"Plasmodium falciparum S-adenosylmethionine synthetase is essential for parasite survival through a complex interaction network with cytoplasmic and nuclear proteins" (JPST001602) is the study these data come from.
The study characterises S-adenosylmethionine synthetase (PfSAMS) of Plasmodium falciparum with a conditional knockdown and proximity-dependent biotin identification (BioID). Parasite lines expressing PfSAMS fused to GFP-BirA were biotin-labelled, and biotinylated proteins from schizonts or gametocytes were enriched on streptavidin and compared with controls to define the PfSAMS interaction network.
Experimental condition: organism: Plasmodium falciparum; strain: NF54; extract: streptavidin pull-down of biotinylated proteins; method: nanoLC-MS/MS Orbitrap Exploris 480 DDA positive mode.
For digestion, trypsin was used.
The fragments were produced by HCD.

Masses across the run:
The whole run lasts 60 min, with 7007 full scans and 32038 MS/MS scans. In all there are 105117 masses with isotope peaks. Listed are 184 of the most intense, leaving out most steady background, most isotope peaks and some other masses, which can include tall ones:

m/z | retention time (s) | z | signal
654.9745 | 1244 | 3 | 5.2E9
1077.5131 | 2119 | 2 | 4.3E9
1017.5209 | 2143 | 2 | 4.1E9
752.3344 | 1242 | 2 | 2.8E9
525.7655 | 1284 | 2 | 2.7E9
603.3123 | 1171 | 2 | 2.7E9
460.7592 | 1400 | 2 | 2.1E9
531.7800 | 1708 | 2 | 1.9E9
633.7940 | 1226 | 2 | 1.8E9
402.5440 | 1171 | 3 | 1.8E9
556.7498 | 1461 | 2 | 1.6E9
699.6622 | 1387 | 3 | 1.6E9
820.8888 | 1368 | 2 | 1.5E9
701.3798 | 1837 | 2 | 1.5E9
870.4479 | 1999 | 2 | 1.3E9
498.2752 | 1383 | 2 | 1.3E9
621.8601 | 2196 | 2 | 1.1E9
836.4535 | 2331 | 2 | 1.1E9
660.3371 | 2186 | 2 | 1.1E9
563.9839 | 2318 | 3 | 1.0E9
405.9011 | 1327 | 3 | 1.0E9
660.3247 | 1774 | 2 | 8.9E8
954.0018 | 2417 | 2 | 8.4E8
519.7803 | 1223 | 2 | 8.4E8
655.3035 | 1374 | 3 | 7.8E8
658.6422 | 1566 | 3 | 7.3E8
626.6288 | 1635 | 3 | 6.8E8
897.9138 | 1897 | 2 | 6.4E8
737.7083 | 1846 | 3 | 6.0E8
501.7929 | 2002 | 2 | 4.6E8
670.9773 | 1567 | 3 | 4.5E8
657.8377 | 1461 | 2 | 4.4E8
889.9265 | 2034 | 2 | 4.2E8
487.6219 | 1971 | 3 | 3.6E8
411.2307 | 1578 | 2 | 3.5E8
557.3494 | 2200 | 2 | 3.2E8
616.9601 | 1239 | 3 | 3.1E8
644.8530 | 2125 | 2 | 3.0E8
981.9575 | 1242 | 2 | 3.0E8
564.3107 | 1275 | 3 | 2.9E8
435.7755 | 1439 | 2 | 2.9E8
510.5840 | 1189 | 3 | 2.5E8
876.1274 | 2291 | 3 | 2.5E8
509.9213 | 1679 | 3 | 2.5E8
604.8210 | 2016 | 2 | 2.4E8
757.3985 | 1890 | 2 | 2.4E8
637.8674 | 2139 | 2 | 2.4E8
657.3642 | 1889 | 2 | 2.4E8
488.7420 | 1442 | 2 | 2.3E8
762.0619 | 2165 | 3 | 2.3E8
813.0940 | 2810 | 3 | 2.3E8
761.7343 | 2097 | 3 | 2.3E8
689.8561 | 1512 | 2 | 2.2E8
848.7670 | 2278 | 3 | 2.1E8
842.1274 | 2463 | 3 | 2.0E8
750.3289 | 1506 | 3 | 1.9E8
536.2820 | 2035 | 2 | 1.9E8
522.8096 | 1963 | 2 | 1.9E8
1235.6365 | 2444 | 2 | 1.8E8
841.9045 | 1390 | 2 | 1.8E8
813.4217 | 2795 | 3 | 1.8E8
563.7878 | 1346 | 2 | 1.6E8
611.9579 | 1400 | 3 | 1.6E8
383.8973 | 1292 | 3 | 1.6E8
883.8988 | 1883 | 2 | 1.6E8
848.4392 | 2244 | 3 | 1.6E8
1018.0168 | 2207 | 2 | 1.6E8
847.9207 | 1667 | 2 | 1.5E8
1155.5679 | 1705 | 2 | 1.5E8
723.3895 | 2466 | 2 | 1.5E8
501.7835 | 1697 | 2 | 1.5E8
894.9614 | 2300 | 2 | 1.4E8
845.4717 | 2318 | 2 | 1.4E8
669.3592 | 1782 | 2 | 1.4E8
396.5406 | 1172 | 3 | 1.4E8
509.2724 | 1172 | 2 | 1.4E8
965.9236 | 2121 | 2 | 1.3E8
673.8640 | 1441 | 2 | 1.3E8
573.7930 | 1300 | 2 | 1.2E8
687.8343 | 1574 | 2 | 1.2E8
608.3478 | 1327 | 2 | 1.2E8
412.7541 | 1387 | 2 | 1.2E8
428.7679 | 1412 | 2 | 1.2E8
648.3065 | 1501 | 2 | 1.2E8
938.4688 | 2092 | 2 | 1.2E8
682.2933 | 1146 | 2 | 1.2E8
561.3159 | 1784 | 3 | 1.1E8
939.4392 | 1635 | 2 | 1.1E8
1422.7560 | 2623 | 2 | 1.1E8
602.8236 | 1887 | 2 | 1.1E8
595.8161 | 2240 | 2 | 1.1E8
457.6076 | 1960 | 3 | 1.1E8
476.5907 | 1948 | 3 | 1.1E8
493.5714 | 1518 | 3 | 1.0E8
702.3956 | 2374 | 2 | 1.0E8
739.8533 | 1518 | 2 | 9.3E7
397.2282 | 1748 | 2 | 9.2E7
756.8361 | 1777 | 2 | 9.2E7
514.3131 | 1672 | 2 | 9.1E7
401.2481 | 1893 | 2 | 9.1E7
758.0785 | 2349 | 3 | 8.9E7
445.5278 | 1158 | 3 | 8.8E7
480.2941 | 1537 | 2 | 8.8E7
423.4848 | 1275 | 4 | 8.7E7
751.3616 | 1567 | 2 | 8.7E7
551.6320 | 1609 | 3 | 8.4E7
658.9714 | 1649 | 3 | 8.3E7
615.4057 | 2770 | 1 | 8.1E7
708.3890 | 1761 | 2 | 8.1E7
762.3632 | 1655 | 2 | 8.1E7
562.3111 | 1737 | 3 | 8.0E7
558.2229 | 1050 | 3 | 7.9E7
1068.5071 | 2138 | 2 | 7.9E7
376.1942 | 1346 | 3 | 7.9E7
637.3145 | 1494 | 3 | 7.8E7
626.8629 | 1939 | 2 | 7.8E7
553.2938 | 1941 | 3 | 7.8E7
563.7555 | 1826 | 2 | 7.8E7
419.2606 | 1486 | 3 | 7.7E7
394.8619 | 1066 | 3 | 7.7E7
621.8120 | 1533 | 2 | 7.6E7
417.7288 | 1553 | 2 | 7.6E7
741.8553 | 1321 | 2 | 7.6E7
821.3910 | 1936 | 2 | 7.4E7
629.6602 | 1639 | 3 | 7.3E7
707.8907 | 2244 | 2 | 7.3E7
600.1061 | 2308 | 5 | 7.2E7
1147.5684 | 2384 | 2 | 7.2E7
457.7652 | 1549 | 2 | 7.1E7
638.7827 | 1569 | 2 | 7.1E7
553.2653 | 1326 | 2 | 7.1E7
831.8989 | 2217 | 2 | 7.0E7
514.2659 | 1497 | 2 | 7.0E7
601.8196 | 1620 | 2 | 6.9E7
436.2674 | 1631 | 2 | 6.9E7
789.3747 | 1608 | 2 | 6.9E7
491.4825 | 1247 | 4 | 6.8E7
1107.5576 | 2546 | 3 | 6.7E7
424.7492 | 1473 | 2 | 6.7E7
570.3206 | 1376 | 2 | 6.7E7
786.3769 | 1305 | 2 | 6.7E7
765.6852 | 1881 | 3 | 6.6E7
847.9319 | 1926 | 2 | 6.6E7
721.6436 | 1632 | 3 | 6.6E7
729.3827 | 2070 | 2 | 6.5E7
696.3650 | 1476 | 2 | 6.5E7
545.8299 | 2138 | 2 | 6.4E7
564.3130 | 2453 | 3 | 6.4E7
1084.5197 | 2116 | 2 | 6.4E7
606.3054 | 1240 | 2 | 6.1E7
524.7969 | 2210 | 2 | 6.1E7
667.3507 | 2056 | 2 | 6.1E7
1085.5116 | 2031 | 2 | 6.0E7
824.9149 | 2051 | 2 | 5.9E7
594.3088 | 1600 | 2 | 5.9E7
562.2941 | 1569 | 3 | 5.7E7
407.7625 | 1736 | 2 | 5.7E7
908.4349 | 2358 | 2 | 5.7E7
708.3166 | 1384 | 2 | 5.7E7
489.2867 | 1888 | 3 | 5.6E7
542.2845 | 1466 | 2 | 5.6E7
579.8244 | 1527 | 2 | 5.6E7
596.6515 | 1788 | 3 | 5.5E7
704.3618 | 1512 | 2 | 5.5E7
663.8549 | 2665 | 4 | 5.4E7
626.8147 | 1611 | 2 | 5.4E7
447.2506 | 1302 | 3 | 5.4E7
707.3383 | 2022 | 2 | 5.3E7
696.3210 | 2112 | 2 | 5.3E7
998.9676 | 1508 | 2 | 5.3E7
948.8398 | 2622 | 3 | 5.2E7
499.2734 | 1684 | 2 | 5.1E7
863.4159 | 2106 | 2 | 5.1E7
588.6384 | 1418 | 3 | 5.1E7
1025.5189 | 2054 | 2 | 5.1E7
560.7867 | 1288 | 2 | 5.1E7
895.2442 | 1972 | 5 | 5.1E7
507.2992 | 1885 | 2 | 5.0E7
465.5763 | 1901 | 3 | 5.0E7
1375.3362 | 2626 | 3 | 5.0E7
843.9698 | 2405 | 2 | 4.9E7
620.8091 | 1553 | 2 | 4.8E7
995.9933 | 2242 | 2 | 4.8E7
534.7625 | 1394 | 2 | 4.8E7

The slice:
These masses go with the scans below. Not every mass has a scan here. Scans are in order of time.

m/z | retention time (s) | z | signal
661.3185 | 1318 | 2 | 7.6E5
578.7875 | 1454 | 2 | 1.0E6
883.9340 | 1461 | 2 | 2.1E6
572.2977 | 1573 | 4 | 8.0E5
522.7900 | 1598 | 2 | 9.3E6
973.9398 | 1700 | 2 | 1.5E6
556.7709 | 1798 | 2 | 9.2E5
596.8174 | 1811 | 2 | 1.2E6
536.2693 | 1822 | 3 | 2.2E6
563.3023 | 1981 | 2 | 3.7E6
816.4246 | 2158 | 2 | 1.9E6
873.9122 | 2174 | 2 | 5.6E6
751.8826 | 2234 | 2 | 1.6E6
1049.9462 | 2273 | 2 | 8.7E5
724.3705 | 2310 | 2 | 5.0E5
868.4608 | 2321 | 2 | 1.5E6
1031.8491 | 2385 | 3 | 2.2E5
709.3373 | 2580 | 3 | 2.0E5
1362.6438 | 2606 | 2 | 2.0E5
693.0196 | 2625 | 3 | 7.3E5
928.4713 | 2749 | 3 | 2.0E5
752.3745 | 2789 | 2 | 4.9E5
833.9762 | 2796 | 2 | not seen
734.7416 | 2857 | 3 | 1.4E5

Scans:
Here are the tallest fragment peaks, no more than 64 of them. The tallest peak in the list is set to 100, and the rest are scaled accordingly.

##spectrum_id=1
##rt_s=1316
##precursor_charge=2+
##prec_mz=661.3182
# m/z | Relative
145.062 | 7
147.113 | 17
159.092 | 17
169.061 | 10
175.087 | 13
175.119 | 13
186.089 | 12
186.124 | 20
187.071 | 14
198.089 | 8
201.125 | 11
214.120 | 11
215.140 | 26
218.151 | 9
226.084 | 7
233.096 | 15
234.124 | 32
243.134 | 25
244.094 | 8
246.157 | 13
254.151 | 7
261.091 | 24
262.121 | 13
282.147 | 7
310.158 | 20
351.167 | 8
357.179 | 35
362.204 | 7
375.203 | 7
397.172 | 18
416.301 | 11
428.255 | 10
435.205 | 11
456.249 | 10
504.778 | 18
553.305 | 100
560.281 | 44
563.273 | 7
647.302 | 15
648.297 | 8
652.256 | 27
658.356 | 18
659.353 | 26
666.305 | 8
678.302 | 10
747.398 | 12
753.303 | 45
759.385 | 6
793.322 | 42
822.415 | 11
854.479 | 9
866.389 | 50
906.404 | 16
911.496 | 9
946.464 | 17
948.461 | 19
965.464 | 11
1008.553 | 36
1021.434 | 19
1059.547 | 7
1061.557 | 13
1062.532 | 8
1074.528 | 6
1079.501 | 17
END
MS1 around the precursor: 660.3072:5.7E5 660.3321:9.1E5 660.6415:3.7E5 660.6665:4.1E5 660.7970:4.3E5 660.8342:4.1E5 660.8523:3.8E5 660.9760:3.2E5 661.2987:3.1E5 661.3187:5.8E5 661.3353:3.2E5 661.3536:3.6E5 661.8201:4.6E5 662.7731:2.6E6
Marked peaks: 147.113 y1 +K, 435.205 y3 +C(+57.02)Q, 652.256 y5 +GC(+57.02), 753.303 y6 +T, 866.389 y7 +L, 965.464 y8 +V, 1079.501 y9 +N, 243.134 b2 +LE, 357.179 b3 +N, 456.249 b4 +V, 215.140 a2, 428.255 a4
Proposed sequence: LENVLTGC(+57.02)C(+57.02)QK (0.99)
Another precursor seems to contribute: NFINNENINTK (2+, m/z 660.83): 262.121 b2, 362.204 y3, 375.203 b3, 946.464 y8, 1059.547 y9

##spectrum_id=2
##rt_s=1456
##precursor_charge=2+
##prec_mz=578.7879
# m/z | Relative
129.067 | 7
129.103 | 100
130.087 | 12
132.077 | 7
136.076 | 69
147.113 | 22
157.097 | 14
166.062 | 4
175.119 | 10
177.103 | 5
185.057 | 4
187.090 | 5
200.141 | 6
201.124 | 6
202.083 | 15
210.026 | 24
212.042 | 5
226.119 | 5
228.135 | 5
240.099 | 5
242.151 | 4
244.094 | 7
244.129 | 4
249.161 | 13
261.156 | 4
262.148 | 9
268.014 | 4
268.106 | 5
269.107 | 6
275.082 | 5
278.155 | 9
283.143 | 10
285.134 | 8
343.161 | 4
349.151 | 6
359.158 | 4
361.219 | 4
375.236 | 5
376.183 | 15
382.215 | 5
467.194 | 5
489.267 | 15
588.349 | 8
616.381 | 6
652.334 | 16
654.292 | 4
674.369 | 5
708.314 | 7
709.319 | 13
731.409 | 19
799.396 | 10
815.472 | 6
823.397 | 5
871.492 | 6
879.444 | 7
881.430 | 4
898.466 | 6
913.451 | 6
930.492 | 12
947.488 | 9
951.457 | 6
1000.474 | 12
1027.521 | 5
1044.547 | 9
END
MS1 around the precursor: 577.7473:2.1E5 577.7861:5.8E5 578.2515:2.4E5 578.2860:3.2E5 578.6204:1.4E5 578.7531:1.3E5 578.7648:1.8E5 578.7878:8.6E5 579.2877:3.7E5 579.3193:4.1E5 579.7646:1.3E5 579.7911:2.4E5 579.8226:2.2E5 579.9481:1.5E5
Marked peaks: 147.113 y1 +K, 376.183 y3 +ND, 489.267 y4 +I, 652.334 y5 +Y, 799.396 y6 +F, 913.451 y7 +N, 1000.474 y8 +S, 157.097 b2 +GV, 244.129 b3 +S, 130.087 y1-NH3, 359.158 y3-NH3, 226.119 b3-H2O, 129.103 a2, 200.141 internal IN-CO, 202.083 internal SN, 228.135 internal IN, 343.161 internal IND, 349.151 internal SNF, 136.076 immonium Y
Proposed sequence: GVSNFYINDK (0.99)

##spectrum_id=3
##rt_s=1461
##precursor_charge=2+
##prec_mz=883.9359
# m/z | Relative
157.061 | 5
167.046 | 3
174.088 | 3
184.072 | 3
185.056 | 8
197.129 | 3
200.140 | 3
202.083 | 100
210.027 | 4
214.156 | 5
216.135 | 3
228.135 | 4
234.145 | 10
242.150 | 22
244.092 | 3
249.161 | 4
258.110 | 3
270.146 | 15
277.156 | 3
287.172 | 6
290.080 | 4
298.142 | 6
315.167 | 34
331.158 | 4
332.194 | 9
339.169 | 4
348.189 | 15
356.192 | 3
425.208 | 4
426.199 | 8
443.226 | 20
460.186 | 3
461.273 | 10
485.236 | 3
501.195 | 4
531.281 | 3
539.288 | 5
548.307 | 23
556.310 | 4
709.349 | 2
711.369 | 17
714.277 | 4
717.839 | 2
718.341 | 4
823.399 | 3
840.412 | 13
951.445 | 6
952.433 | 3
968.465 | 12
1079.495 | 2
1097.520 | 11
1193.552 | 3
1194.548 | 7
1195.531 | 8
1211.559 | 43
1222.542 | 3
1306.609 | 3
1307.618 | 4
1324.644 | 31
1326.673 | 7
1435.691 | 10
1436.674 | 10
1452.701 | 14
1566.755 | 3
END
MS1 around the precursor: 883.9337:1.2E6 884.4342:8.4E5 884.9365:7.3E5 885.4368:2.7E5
Marked peaks: 234.145 y2 +SK, 348.189 y3 +N, 461.273 y4 +L, 548.307 y5 +S, 711.369 y6 +Y, 840.412 y7 +E, 968.465 y8 +Q, 1097.520 y9 +E, 1211.559 y10 +N, 1324.644 y11 +I, 1452.701 y12 +Q, 202.083 b2 +SN, 315.167 b3 +I, 443.226 b4 +Q, 556.310 b5 +I, 216.135 y2-H2O, 331.158 y3-NH3, 531.281 y5-NH3, 951.445 y8-NH3, 1079.495 y9-H2O, 1193.552 y10-H2O, 1307.618 y11-NH3, 718.341 y12-NH3++, 184.072 b2-H2O, 185.056 b2-NH3, 298.142 b3-NH3, 426.199 b4-NH3, 539.288 b5-NH3, 174.088 a2, 287.172 a3, 200.140 internal NI-CO, 214.156 internal IQ-CO, 228.135 internal NI, 242.150 internal IQ, 244.092 internal NE, 258.110 internal EQ, 356.192 internal NIQ, 485.236 internal QINE, 501.195 internal NEQE
Proposed sequence: SNIQINEQEYSLNSK (0.99)

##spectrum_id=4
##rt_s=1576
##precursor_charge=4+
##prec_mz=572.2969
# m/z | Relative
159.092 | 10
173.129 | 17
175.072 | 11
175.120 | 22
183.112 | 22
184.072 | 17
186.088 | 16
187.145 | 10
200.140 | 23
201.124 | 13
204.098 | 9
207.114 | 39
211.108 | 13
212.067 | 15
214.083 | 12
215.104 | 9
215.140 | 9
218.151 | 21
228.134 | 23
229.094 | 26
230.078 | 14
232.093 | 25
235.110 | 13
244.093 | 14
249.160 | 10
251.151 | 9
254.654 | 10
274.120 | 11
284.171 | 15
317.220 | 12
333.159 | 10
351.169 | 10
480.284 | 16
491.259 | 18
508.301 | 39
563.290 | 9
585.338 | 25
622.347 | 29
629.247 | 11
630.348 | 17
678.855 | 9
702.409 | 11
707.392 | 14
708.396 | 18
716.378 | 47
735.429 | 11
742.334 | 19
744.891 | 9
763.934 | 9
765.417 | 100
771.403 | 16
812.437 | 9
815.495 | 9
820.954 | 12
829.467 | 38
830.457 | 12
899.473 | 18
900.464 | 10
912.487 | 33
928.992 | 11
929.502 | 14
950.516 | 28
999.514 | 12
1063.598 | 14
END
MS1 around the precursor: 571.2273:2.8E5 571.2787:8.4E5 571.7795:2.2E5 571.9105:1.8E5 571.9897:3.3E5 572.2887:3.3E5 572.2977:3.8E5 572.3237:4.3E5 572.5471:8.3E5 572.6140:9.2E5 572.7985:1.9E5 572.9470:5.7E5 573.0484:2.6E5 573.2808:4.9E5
Marked peaks: 175.120 y1 +R, 508.301 y4 +PHV, 254.654 y4++, 622.347 y5 +N, 735.429 y6 +I, 950.516 y8 +NT, 1063.598 y9 +I, 707.392 y12++ +VNH, 763.934 y13++ +L, 820.954 y14++ +N, 928.992 y16++ +SE, 228.134 b2 +LN, 812.437 y14-NH3++, 211.108 b2-NH3, 629.247 b6-NH3, 200.140 a2
Proposed sequence: LNDSSENLVNHINTINPHVR (0.99)

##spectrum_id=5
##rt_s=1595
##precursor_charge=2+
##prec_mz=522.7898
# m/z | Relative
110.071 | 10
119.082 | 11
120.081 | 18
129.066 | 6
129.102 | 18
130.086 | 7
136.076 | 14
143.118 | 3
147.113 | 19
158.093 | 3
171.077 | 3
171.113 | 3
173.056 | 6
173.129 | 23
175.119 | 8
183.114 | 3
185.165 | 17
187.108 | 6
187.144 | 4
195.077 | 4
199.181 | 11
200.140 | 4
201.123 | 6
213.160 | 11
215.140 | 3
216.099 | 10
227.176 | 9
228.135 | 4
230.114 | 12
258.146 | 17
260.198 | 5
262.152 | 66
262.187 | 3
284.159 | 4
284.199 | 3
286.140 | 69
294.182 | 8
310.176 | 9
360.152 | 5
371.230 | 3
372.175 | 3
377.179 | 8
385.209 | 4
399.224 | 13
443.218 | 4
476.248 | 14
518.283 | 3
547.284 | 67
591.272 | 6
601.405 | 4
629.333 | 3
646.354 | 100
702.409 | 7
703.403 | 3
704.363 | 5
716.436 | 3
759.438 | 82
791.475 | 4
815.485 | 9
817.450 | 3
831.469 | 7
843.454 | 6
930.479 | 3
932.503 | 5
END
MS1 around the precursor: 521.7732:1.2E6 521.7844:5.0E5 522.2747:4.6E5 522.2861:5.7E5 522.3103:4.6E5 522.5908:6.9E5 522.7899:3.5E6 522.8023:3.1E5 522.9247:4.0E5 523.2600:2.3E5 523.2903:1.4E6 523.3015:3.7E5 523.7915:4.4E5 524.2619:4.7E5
Marked peaks: 175.119 y1 +R, 262.152 y2 +S, 377.179 y3 +D, 476.248 y4 +V, 547.284 y5 +A, 646.354 y6 +V, 759.438 y7 +I, 173.056 b2 +DG, 286.140 b3 +I, 399.224 b4 +I, 158.093 y1-NH3, 360.152 y3-NH3, 629.333 y6-NH3, 258.146 a3, 371.230 a4, 143.118 internal GI-CO, 171.113 internal GI, 185.165 internal IV-CO, 199.181 internal II-CO, 213.160 internal IV, 227.176 internal II, 284.199 internal GII, 385.209 internal VAVD
Proposed sequence: DGIIVAVDSR (0.99)

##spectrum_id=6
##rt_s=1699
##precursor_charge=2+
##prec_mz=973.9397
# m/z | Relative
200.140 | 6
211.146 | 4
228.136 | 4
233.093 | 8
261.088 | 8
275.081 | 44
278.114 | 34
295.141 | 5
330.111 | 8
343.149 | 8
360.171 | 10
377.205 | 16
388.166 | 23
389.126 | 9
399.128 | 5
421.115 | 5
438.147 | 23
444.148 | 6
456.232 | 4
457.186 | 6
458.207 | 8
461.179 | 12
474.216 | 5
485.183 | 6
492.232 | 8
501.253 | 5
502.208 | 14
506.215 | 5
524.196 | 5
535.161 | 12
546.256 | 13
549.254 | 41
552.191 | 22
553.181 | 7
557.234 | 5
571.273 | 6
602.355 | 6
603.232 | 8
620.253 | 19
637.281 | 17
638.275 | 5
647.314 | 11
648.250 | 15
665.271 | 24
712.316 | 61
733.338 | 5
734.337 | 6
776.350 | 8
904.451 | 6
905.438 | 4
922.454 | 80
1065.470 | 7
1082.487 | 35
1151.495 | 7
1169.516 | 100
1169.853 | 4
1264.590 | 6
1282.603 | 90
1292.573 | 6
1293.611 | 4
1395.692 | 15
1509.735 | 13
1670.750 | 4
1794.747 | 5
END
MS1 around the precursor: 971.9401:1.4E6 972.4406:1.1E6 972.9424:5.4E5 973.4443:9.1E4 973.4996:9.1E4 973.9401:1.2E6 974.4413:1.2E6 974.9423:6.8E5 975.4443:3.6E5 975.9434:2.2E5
Marked peaks: 377.205 y3 +TEK, 492.232 y4 +D, 549.254 y5 +G, 712.316 y6 +Y, 922.454 y8 +PI, 1082.487 y9 +C(+57.02), 1169.516 y10 +S, 1282.603 y11 +I, 1395.692 y12 +I, 1509.735 y13 +N, 278.114 b2 +YN, 438.147 b3 +C(+57.02), 552.191 b4 +N, 665.271 b5 +I, 474.216 y4-H2O, 904.451 y8-H2O, 905.438 y8-NH3, 1065.470 y9-NH3, 1151.495 y10-H2O, 1264.590 y11-H2O, 261.088 b2-NH3, 421.115 b3-NH3, 535.161 b4-NH3, 648.250 b5-NH3, 524.196 a4, 637.281 a5, 200.140 internal NI-CO, 211.146 internal PI, 228.136 internal NI, 275.081 internal NC(+57.02), 388.166 internal C(+57.02)NI, 389.126 internal NC(+57.02)N, 458.207 internal ISC(+57.02)P, 501.253 internal C(+57.02)NII, 502.208 internal NC(+57.02)NI, 546.256 internal PIYGD
Proposed sequence: YNC(+57.02)NIISC(+57.02)PIYGDTEK (0.99)

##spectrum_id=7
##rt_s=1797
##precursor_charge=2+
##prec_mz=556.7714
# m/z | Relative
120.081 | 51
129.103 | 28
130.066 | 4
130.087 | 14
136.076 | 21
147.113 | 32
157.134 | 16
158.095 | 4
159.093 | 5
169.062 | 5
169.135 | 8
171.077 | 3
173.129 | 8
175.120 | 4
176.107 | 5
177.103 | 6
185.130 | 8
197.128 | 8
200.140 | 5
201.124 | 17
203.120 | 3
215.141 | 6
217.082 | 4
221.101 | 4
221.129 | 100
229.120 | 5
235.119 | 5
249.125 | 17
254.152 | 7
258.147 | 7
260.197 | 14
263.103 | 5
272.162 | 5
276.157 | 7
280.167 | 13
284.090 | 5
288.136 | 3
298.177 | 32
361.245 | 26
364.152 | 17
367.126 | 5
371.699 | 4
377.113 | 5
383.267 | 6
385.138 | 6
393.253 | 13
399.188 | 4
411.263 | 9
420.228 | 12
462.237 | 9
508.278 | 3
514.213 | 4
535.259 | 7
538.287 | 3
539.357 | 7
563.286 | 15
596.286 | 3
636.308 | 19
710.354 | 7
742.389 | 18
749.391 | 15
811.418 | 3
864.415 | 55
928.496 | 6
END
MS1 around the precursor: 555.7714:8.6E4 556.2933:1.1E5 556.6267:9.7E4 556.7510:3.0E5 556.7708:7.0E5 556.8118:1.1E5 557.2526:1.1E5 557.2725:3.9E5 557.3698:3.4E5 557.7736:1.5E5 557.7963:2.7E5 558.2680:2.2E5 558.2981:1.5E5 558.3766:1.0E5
Marked peaks: 147.113 y1 +K, 260.197 y2 +L, 420.228 y3 +C(+57.02), 535.259 y4 +D, 636.308 y5 +T, 749.391 y6 +I, 864.415 y7 +D, 249.125 b2 +TF, 364.152 b3 +D, 129.103 y1-H2O, 130.087 y1-NH3, 221.129 a2, 197.128 internal IT-H2O, 201.124 internal DI-CO, 215.141 internal IT, 217.082 internal TD, 229.120 internal DI, 263.103 internal FD, 377.113 internal TDC(+57.02), 120.081 immonium F
Proposed sequence: TFDITDC(+57.02)LK (0.99)

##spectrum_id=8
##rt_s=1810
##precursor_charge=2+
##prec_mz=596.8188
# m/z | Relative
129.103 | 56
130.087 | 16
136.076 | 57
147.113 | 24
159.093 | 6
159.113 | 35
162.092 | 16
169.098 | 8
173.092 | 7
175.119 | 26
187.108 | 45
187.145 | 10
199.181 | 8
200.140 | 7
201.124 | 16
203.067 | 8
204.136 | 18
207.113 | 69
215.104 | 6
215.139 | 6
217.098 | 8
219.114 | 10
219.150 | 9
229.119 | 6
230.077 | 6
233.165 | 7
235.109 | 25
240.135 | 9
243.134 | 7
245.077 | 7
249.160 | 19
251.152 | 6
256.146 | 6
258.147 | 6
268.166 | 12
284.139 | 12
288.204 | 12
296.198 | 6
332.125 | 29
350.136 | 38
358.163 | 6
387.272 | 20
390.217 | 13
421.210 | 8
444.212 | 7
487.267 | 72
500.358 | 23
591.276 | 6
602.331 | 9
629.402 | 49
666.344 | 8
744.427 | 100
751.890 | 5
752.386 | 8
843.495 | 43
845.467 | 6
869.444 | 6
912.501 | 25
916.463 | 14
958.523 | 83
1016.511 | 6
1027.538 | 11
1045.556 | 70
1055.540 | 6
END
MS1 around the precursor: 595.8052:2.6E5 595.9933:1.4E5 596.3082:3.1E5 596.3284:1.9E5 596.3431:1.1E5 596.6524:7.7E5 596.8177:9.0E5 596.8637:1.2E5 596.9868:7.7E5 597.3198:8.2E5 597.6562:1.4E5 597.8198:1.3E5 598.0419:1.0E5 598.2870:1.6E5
Marked peaks: 175.119 y1 +R, 288.204 y2 +I, 387.272 y3 +V, 500.358 y4 +I, 629.402 y5 +E, 744.427 y6 +D, 843.495 y7 +V, 958.523 y8 +D, 1045.556 y9 +S, 235.109 b2 +FS, 350.136 b3 +D, 1027.538 y9-H2O, 217.098 b2-H2O, 332.125 b3-H2O, 207.113 a2, 187.108 internal DV-CO, 203.067 internal SD, 215.104 internal DV, 215.139 internal EI-CO, 243.134 internal EI, 245.077 internal DE, 358.163 internal DEI
Proposed sequence: FSDVDEIVIR (0.99)

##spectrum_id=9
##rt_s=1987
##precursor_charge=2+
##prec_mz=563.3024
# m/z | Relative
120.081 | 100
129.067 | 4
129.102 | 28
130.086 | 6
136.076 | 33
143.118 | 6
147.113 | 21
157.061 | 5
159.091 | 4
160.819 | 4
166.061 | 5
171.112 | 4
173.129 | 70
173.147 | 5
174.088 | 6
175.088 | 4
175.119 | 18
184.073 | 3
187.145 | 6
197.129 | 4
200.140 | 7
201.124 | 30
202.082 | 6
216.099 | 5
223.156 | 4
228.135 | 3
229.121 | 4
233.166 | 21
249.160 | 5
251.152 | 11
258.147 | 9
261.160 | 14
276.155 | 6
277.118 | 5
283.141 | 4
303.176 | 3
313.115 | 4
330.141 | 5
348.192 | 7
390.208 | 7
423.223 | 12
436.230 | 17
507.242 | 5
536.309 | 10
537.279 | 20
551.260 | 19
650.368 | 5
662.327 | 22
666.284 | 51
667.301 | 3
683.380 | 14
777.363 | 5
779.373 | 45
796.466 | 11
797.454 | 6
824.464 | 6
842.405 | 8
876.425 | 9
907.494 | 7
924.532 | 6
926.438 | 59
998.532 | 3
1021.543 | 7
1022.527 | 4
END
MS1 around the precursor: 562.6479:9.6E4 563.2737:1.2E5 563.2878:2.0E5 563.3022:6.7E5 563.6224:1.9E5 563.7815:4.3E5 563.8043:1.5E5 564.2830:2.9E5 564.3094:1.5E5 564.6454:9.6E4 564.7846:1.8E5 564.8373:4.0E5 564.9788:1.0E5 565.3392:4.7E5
Marked peaks: 147.113 y1 +K, 276.155 y2 +E, 423.223 y3 +F, 536.309 y4 +L, 683.380 y5 +F, 796.466 y6 +L, 924.532 y7 +Q, 202.082 b2 +NS, 330.141 b3 +Q, 129.102 y1-H2O, 130.086 y1-NH3, 258.147 y2-H2O, 907.494 y7-NH3, 184.073 b2-H2O, 313.115 b3-NH3, 174.088 a2, 120.081 immonium F
Proposed sequence: NSQLFLFEK (0.99)
Another precursor seems to contribute: SLFLDDFNR (2+, m/z 563.78): 175.119 y1, 201.124 b2, 348.192 b3, 436.230 y3, 551.260 y4, 666.284 y5, 779.373 y6, 926.438 y7

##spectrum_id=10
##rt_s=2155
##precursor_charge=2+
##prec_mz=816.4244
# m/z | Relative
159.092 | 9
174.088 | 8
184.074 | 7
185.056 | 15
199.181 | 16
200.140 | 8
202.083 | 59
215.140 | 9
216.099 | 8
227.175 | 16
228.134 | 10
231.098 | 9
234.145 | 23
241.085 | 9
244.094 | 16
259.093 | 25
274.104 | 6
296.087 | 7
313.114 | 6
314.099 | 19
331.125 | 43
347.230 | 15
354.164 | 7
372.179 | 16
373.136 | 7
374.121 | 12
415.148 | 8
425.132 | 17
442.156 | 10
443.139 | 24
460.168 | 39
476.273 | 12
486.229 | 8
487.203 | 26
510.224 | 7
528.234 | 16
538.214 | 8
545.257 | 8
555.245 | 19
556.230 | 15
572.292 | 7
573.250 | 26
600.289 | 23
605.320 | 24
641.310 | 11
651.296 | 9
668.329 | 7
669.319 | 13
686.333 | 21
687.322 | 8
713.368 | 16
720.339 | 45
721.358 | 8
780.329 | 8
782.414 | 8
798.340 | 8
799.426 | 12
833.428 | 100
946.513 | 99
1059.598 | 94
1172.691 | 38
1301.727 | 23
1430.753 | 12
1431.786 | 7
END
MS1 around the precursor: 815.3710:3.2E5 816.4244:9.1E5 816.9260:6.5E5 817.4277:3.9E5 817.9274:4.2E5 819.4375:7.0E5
Marked peaks: 234.145 y2 +SK, 347.230 y3 +L, 476.273 y4 +E, 605.320 y5 +E, 720.339 y6 +D, 833.428 y7 +I, 946.513 y8 +I, 1059.598 y9 +L, 1172.691 y10 +L, 1301.727 y11 +E, 1430.753 y12 +E, 202.083 b2 +SN, 331.125 b3 +E, 460.168 b4 +E, 573.250 b5 +L, 686.333 b6 +L, 799.426 b7 +I, 184.074 b2-H2O, 185.056 b2-NH3, 313.114 b3-H2O, 314.099 b3-NH3, 442.156 b4-H2O, 443.139 b4-NH3, 555.245 b5-H2O, 556.230 b5-NH3, 668.329 b6-H2O, 669.319 b6-NH3, 174.088 a2, 545.257 a5, 199.181 internal LL-CO, 216.099 internal NE-CO, 227.175 internal LL, 231.098 internal EE-CO, 241.085 internal EE-H2O, 244.094 internal NE, 259.093 internal EE, 354.164 internal EEL-H2O, 372.179 internal EEL, 373.136 internal NEE, 374.121 internal DEE, 487.203 internal IDEE
Proposed sequence: SNEELLIIDEELSK (0.99)

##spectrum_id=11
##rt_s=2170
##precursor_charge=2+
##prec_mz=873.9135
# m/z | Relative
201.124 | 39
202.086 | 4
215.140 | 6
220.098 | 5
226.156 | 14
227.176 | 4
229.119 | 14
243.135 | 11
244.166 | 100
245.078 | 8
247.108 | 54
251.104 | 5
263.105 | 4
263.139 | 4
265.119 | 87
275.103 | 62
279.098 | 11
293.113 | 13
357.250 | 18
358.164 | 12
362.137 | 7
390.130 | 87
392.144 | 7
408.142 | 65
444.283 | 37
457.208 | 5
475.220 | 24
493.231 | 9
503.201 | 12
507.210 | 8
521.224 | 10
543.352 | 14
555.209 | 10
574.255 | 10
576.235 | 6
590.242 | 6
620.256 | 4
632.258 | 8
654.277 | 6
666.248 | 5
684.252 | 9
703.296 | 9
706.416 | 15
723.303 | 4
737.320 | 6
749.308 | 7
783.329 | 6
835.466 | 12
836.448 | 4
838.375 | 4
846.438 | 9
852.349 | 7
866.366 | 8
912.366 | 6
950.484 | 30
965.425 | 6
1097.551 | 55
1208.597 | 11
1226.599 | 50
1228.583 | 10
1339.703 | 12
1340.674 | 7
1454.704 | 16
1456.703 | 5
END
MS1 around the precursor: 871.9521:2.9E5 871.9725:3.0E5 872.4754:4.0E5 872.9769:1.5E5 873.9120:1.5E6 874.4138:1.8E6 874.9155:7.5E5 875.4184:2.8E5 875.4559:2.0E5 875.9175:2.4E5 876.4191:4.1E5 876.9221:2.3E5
Marked peaks: 244.166 y2 +PK, 357.250 y3 +L, 444.283 y4 +S, 543.352 y5 +V, 706.416 y6 +Y, 835.466 y7 +E, 950.484 y8 +D, 1097.551 y9 +F, 1226.599 y10 +E, 1454.704 y12 +DI, 293.113 b2 +EY, 408.142 b3 +D, 521.224 b4 +I, 912.366 b7 +EFD, 226.156 y2-H2O, 1208.597 y10-H2O, 275.103 b2-H2O, 390.130 b3-H2O, 632.258 b5-H2O, 265.119 a2, 493.231 a4, 201.124 internal SL, 215.140 internal IE-CO, 229.119 internal DI, 243.135 internal IE, 245.078 internal DE, 251.104 internal YD-CO, 263.105 internal FD, 263.139 internal YV, 279.098 internal YD, 358.164 internal DIE, 392.144 internal EFD, 507.210 internal DEYV, 555.209 internal FDEY
Proposed sequence: EYDIEFDEYVSLPK (0.99)

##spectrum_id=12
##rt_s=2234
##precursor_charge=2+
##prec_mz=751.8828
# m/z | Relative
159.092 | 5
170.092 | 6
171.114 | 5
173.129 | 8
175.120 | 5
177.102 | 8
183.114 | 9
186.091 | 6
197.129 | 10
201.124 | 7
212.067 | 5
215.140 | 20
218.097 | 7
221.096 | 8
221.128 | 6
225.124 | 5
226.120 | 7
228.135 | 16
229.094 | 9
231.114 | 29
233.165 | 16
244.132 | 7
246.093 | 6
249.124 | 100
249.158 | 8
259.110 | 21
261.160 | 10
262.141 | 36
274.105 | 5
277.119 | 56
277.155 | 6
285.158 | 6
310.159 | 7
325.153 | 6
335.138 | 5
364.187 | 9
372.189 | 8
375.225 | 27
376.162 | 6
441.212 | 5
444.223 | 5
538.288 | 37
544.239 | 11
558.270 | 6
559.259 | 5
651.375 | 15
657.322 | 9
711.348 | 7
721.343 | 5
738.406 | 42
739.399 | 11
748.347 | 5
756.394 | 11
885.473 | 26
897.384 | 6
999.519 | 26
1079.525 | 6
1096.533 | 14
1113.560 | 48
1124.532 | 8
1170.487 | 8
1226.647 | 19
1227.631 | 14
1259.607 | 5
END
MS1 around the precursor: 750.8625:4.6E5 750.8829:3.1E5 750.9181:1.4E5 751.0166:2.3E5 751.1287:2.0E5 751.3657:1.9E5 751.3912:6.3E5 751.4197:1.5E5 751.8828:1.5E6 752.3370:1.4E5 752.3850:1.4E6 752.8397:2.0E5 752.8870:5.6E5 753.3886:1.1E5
Marked peaks: 262.141 y2 +DK, 375.225 y3 +L, 538.288 y4 +Y, 651.375 y5 +L, 738.406 y6 +S, 885.473 y7 +F, 999.519 y8 +N, 1113.560 y9 +N, 1226.647 y10 +I, 277.119 b2 +EF, 244.132 y2-H2O, 1096.533 y9-NH3, 259.110 b2-H2O, 372.189 b3-H2O, 249.124 a2, 173.129 internal SL-CO, 183.114 internal SL-H2O, 201.124 internal SL, 228.135 internal IN, 229.094 internal NN, 233.165 internal FI-CO, 249.158 internal LY-CO, 261.160 internal FI, 277.155 internal LY, 364.187 internal SLY, 376.162 internal NNF
Proposed sequence: EFINNFSLYLDK (0.99)

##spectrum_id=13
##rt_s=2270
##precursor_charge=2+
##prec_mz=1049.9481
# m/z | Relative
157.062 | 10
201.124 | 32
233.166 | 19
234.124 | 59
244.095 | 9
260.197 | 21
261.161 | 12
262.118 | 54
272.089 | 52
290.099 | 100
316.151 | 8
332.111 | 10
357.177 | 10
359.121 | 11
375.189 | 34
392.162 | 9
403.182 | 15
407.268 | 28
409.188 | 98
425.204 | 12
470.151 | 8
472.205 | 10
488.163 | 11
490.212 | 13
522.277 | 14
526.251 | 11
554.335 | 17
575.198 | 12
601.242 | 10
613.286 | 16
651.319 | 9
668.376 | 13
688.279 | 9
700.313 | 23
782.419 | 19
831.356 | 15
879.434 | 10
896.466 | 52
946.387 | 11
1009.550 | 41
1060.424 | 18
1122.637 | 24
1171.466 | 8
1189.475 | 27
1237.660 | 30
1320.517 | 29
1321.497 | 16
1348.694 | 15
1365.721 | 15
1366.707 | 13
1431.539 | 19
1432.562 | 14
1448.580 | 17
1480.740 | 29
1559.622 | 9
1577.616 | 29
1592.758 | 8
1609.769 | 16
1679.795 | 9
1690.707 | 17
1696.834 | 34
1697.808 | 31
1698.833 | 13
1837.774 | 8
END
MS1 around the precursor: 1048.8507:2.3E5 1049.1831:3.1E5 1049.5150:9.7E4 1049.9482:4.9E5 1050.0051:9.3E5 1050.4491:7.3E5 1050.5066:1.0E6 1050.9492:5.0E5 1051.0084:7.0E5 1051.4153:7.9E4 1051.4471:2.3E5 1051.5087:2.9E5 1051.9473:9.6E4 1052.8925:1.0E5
Marked peaks: 425.204 y3 +YDK, 526.251 y4 +T, 613.286 y5 +S, 700.313 y6 +S, 831.356 y7 +M, 946.387 y8 +D, 1060.424 y9 +N, 1189.475 y10 +E, 1320.517 y11 +M, 1448.580 y12 +Q, 1577.616 y13 +E, 1690.707 y14 +L, 262.118 b2 +NF, 409.188 b3 +F, 522.277 b4 +L, 651.319 b5 +E, 1837.774 b15, 1171.466 y10-H2O, 1431.539 y12-NH3, 1559.622 y13-H2O, 392.162 b3-NH3, 234.124 a2, 359.121 internal END
Proposed sequence: NFFLEQMENDMSSTYDK (0.99)

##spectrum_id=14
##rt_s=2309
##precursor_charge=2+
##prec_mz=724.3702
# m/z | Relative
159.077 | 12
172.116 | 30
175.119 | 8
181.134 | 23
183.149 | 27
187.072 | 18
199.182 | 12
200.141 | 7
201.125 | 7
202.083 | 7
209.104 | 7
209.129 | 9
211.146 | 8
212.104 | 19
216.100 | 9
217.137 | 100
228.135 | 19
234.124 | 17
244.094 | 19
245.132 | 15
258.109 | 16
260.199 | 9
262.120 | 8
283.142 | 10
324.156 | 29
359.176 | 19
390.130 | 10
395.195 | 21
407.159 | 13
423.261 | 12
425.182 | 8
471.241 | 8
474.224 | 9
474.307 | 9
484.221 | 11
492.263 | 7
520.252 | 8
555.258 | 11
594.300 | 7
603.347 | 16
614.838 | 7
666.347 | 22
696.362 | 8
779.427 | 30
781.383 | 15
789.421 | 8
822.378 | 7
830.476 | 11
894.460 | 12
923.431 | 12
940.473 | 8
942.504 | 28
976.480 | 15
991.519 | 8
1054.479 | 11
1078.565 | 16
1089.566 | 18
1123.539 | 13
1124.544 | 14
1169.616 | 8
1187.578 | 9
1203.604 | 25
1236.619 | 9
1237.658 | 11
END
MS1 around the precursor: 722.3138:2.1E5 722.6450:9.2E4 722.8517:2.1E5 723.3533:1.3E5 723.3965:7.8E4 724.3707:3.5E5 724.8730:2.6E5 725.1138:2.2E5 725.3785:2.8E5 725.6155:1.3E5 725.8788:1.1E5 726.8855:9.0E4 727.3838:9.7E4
Marked peaks: 260.199 y2 +LK, 423.261 y3 +Y, 666.347 y5 +NE, 779.427 y6 +I, 942.504 y7 +Y, 1089.566 y8 +F, 1203.604 y9 +N, 245.132 b2 +MI, 359.176 b3 +N, 217.137 a2, 407.159 internal NEY, 425.182 internal NFY
Proposed sequence: MINFYINEYLK (0.99)

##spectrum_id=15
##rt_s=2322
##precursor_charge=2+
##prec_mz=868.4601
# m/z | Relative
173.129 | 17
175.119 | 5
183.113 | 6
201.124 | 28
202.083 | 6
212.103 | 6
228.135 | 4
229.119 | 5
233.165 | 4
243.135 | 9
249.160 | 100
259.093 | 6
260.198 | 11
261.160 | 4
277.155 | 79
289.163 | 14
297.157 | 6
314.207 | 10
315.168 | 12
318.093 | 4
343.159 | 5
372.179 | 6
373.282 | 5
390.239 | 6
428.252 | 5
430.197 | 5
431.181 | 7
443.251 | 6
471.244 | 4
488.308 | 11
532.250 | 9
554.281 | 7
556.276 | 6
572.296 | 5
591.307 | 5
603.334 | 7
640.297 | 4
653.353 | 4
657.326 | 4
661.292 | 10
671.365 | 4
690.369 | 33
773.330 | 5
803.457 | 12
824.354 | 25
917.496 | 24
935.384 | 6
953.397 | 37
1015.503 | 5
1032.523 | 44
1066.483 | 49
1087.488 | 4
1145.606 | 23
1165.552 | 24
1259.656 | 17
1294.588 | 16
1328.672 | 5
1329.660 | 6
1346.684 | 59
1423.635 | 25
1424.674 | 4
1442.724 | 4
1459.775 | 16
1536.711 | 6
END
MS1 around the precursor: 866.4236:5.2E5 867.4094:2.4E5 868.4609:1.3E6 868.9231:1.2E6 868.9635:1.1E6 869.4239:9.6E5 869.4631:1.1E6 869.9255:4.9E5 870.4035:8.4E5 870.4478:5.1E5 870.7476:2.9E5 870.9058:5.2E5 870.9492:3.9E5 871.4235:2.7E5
Marked peaks: 260.198 y2 +LK, 373.282 y3 +I, 488.308 y4 +D, 603.334 y5 +D, 690.369 y6 +S, 803.457 y7 +I, 917.496 y8 +N, 1032.523 y9 +D, 1145.606 y10 +L, 1259.656 y11 +N, 1346.684 y12 +S, 1459.775 y13 +I, 277.155 b2 +LY, 390.239 b3 +I, 591.307 b5 +SN, 1015.503 y9-NH3, 1328.672 y12-H2O, 1329.660 y12-NH3, 1442.724 y13-NH3, 249.160 a2, 202.083 internal SN, 228.135 internal NL, 229.119 internal LD, 297.157 internal ISN-H2O, 315.168 internal ISN, 318.093 internal SDD, 343.159 internal NLD, 428.252 internal ISNL, 430.197 internal SNLD, 431.181 internal ISDD
Proposed sequence: LYISNLDNISDDILK (0.99)
Another precursor seems to contribute: SLIEEVLEYEQDNR (2+, m/z 868.92): 175.119 y1, 201.124 b2, 289.163 y2, 314.207 b3, 443.251 b4, 532.250 y4, 572.296 b5, 661.292 y5, 671.365 b6, 824.354 y6, 953.397 y7, 1066.483 y8, 1165.552 y9, 1294.588 y10, 1423.635 y11

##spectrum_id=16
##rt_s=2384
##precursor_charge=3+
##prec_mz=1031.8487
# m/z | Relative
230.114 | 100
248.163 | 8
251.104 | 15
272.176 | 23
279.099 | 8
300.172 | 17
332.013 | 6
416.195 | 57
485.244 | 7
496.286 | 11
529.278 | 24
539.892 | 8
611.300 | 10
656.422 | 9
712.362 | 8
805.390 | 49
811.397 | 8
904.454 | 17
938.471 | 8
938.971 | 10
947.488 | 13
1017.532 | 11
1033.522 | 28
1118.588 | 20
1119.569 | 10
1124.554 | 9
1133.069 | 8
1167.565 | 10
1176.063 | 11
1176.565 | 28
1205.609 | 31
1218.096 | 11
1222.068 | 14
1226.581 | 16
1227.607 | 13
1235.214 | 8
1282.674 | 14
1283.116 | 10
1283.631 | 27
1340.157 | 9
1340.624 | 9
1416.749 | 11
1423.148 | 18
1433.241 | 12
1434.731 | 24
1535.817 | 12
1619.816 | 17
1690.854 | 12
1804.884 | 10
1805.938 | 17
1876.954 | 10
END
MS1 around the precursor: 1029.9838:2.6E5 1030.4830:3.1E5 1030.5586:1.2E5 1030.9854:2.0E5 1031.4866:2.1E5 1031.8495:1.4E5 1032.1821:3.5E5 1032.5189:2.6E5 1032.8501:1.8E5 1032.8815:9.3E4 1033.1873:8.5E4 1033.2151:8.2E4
Marked peaks: none made
Proposed sequence: not identified

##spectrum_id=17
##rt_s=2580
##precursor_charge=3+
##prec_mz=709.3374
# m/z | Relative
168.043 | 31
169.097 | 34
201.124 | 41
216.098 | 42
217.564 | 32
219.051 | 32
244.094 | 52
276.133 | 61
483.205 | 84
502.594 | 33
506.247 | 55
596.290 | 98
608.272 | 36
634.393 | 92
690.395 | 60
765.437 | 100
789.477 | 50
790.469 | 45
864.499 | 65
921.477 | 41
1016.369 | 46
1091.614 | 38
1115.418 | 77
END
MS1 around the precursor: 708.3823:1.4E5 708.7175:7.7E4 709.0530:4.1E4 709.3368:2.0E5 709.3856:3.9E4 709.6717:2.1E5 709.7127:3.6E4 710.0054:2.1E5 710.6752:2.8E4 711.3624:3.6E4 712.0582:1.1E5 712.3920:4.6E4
Marked peaks: 634.393 y5, 765.437 y6 +M, 864.499 y7 +V, 244.094 b2 +NE, 1016.369 b8, 1115.418 b9 +V, 216.098 a2, 506.247 internal VMFQ
Proposed sequence: NEEEFHDDVFVMFQVLK (0.90)

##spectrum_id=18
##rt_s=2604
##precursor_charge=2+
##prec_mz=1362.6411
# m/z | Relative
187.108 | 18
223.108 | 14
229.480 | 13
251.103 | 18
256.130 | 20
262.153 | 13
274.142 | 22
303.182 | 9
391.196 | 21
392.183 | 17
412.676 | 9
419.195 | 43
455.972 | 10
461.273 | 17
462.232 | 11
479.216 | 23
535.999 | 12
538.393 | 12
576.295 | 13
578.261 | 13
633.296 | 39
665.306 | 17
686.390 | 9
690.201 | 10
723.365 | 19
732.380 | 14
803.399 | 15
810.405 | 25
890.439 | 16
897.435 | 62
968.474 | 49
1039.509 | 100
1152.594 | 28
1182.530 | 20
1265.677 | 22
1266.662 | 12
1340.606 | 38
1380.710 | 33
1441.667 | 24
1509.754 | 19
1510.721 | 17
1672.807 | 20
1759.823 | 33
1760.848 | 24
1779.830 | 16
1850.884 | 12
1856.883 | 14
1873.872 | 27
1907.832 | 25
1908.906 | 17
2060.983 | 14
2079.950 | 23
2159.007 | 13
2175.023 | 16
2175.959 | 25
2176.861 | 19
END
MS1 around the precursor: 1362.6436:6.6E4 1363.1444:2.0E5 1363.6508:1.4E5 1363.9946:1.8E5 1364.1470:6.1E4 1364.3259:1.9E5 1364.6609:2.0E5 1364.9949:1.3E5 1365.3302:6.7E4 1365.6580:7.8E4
Marked peaks: 461.273 y4, 576.295 y5 +D, 723.365 y6 +F, 810.405 y7 +S, 897.435 y8 +S, 968.474 y9 +A, 1039.509 y10 +A, 1152.594 y11 +I, 1265.677 y12 +L, 1380.710 y13 +D, 1509.754 y14 +E, 1672.807 y15 +Y, 1759.823 y16 +S, 1873.872 y17 +N, 2175.023 y19 +DW, 187.108 b2 +SV, 274.142 b3 +S, 665.306 b6 +YID, 1856.883 y17-NH3, 256.130 b3-H2O, 419.195 b4-H2O, 223.108 internal SY-CO, 251.103 internal SY, 392.183 internal YID, 479.216 internal SYID, 578.261 internal YIDW
Proposed sequence: SVSYIDWNSYEDLIAASSFDNSLK (0.99)

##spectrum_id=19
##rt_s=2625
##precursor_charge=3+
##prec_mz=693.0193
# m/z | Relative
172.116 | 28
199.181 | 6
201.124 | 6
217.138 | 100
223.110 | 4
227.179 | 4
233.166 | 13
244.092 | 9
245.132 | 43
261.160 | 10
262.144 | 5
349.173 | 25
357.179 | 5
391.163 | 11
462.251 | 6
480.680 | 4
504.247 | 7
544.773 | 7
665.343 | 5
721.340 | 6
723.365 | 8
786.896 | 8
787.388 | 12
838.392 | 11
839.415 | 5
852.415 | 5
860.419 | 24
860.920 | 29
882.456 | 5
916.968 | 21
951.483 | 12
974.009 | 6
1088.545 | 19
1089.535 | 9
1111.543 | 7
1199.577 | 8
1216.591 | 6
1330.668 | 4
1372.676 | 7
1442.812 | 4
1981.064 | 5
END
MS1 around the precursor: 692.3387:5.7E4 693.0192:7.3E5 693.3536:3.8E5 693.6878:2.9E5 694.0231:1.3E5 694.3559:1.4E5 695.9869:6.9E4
Marked peaks: 262.144 y2 +DK, 349.173 y3 +S, 462.251 y4 +I, 723.365 y6 +NF, 838.392 y7 +D, 951.483 y8 +L, 1088.545 y9 +H, 544.773 y9++, 1216.591 y10 +Q, 665.343 y11++ +L, 786.896 y13++ +NE, 860.419 y14++ +F, 916.968 y15++ +I, 245.132 b2 +ML, 1199.577 y10-NH3, 721.340 y12-NH3++, 217.138 a2, 201.124 internal IS, 233.166 internal IF-CO, 244.092 internal NE, 261.160 internal IF, 357.179 internal NEL, 391.163 internal FNE, 504.247 internal IFNE, 860.920 y14++ 13C
Proposed sequence: MLIFNELQHLDNFISDK (0.99)

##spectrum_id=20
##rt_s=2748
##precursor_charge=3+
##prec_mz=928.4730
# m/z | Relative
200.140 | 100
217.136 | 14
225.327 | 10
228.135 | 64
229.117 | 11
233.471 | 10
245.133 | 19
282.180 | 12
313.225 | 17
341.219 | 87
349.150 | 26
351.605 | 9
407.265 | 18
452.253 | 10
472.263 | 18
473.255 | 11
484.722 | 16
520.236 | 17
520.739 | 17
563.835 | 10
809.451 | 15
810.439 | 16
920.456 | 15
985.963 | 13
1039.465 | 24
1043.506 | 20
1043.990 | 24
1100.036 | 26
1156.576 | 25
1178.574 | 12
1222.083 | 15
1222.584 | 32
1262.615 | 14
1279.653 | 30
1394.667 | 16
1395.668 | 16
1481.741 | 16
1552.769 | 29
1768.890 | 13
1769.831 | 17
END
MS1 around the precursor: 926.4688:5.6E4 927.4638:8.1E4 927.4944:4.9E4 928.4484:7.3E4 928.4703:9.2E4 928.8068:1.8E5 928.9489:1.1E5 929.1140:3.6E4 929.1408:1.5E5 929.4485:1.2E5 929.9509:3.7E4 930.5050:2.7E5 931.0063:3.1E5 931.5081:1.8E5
Marked peaks: 407.265 y3 +FLK, 809.451 y7, 1481.741 y13, 1552.769 y14 +A, 1768.890 y16 +SE, 920.456 y17++ +A, 985.963 y18++ +M, 1043.506 y19++ +D, 1100.036 y20++ +I, 1156.576 y21++ +I, 1222.083 y22++ +M, 228.135 b2 +NL, 341.219 b3 +L, 472.263 b4 +M, 1262.615 b23++, 200.140 a2, 313.225 a3, 217.136 internal LM-CO, 245.133 internal LM, 1222.584 y22++ 13C
Proposed sequence: NLLMIIDMASEASDDKNITSDVFLK (0.99)

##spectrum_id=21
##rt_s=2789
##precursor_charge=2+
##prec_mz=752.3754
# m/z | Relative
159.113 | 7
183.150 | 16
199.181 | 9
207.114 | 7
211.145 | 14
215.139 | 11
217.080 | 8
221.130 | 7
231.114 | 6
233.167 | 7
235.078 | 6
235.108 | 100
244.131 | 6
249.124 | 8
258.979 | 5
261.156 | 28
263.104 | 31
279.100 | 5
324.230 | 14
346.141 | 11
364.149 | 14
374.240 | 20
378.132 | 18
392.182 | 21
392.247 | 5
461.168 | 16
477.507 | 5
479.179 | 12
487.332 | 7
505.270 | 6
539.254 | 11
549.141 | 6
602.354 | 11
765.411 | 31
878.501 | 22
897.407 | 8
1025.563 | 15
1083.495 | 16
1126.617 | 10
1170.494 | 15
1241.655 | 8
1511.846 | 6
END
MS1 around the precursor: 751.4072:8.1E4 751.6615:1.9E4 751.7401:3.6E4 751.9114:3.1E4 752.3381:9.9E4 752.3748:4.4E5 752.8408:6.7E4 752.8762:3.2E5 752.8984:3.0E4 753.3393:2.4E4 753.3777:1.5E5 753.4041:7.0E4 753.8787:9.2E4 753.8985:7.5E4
Marked peaks: 261.156 y2 +NK, 374.240 y3 +I, 487.332 y4 +I, 602.354 y5 +D, 765.411 y6 +Y, 878.501 y7 +I, 1025.563 y8 +F, 1126.617 y9 +T, 1241.655 y10 +D, 263.104 b2 +DF, 378.132 b3 +D, 479.179 b4 +T, 244.131 y2-NH3, 461.168 b4-H2O, 235.108 a2, 221.130 internal TF-CO, 231.114 internal TF-H2O, 249.124 internal TF, 279.100 internal YD, 346.141 internal FDT-H2O, 364.149 internal FDT, 392.182 internal IYD, 505.270 internal IYDI, 539.254 internal FIYD
Proposed sequence: DFDTFIYDIINK (0.99)

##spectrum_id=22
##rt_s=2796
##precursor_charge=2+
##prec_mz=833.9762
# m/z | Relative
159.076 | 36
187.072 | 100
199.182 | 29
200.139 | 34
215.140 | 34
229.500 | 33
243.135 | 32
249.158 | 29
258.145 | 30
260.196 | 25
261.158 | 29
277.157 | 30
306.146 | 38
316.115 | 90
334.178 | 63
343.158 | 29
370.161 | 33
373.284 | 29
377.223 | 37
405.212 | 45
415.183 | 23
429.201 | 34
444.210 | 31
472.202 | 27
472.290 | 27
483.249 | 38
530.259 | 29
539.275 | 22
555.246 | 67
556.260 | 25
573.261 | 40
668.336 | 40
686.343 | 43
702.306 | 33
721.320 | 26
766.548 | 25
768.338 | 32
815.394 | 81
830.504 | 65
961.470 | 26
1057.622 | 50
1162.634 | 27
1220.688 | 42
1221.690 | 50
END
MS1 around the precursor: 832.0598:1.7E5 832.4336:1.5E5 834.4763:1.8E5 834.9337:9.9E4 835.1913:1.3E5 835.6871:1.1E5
Marked peaks: 260.196 y2 +LK, 373.284 y3 +I, 830.504 y7, 472.290 y8++ +I, 1057.622 y9 +N, 1220.688 y10 +Y, 334.178 b3 +GLY, 1221.690 y10 13C
Proposed sequence: GLYLYNIITNEILK (0.95)

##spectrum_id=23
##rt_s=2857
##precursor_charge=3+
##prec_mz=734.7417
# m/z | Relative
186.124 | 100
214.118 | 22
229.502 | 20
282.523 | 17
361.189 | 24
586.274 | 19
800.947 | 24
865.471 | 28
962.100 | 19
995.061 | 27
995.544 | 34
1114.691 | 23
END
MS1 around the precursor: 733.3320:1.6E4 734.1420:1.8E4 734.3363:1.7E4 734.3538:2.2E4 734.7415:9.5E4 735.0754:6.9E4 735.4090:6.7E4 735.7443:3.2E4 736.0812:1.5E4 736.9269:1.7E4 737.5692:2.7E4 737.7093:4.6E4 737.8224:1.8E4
Marked peaks: 1114.691 y10, 800.947 y14++, 995.061 y17++ +FLQ, 214.118 b2 +NV, 361.189 b3 +F, 186.124 a2
Proposed sequence: NVFLQEVEEIKDALNLTVK (0.60)

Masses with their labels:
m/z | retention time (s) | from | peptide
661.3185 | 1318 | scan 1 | LENVLTGC(+57.02)C(+57.02)QK
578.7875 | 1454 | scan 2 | GVSNFYINDK
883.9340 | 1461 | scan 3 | SNIQINEQEYSLNSK
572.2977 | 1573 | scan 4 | LNDSSENLVNHINTINPHVR
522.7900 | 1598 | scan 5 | DGIIVAVDSR
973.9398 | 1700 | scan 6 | YNC(+57.02)NIISC(+57.02)PIYGDTEK
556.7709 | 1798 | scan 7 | TFDITDC(+57.02)LK
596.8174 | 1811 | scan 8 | FSDVDEIVIR
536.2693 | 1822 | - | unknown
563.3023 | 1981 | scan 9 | NSQLFLFEK
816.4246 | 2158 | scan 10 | SNEELLIIDEELSK
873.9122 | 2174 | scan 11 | EYDIEFDEYVSLPK
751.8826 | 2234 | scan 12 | EFINNFSLYLDK
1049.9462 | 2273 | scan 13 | NFFLEQMENDMSSTYDK
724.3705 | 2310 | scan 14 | MINFYINEYLK
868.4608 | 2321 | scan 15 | LYISNLDNISDDILK
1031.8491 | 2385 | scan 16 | unknown
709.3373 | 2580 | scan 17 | NEEEFHDDVFVMFQVLK
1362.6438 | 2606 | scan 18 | SVSYIDWNSYEDLIAASSFDNSLK
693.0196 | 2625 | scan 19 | MLIFNELQHLDNFISDK
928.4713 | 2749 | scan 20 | NLLMIIDMASEASDDKNITSDVFLK
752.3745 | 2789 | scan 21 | DFDTFIYDIINK
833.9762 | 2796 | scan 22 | GLYLYNIITNEILK
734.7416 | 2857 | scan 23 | NVFLQEVEEIKDALNLTVK (uncertain)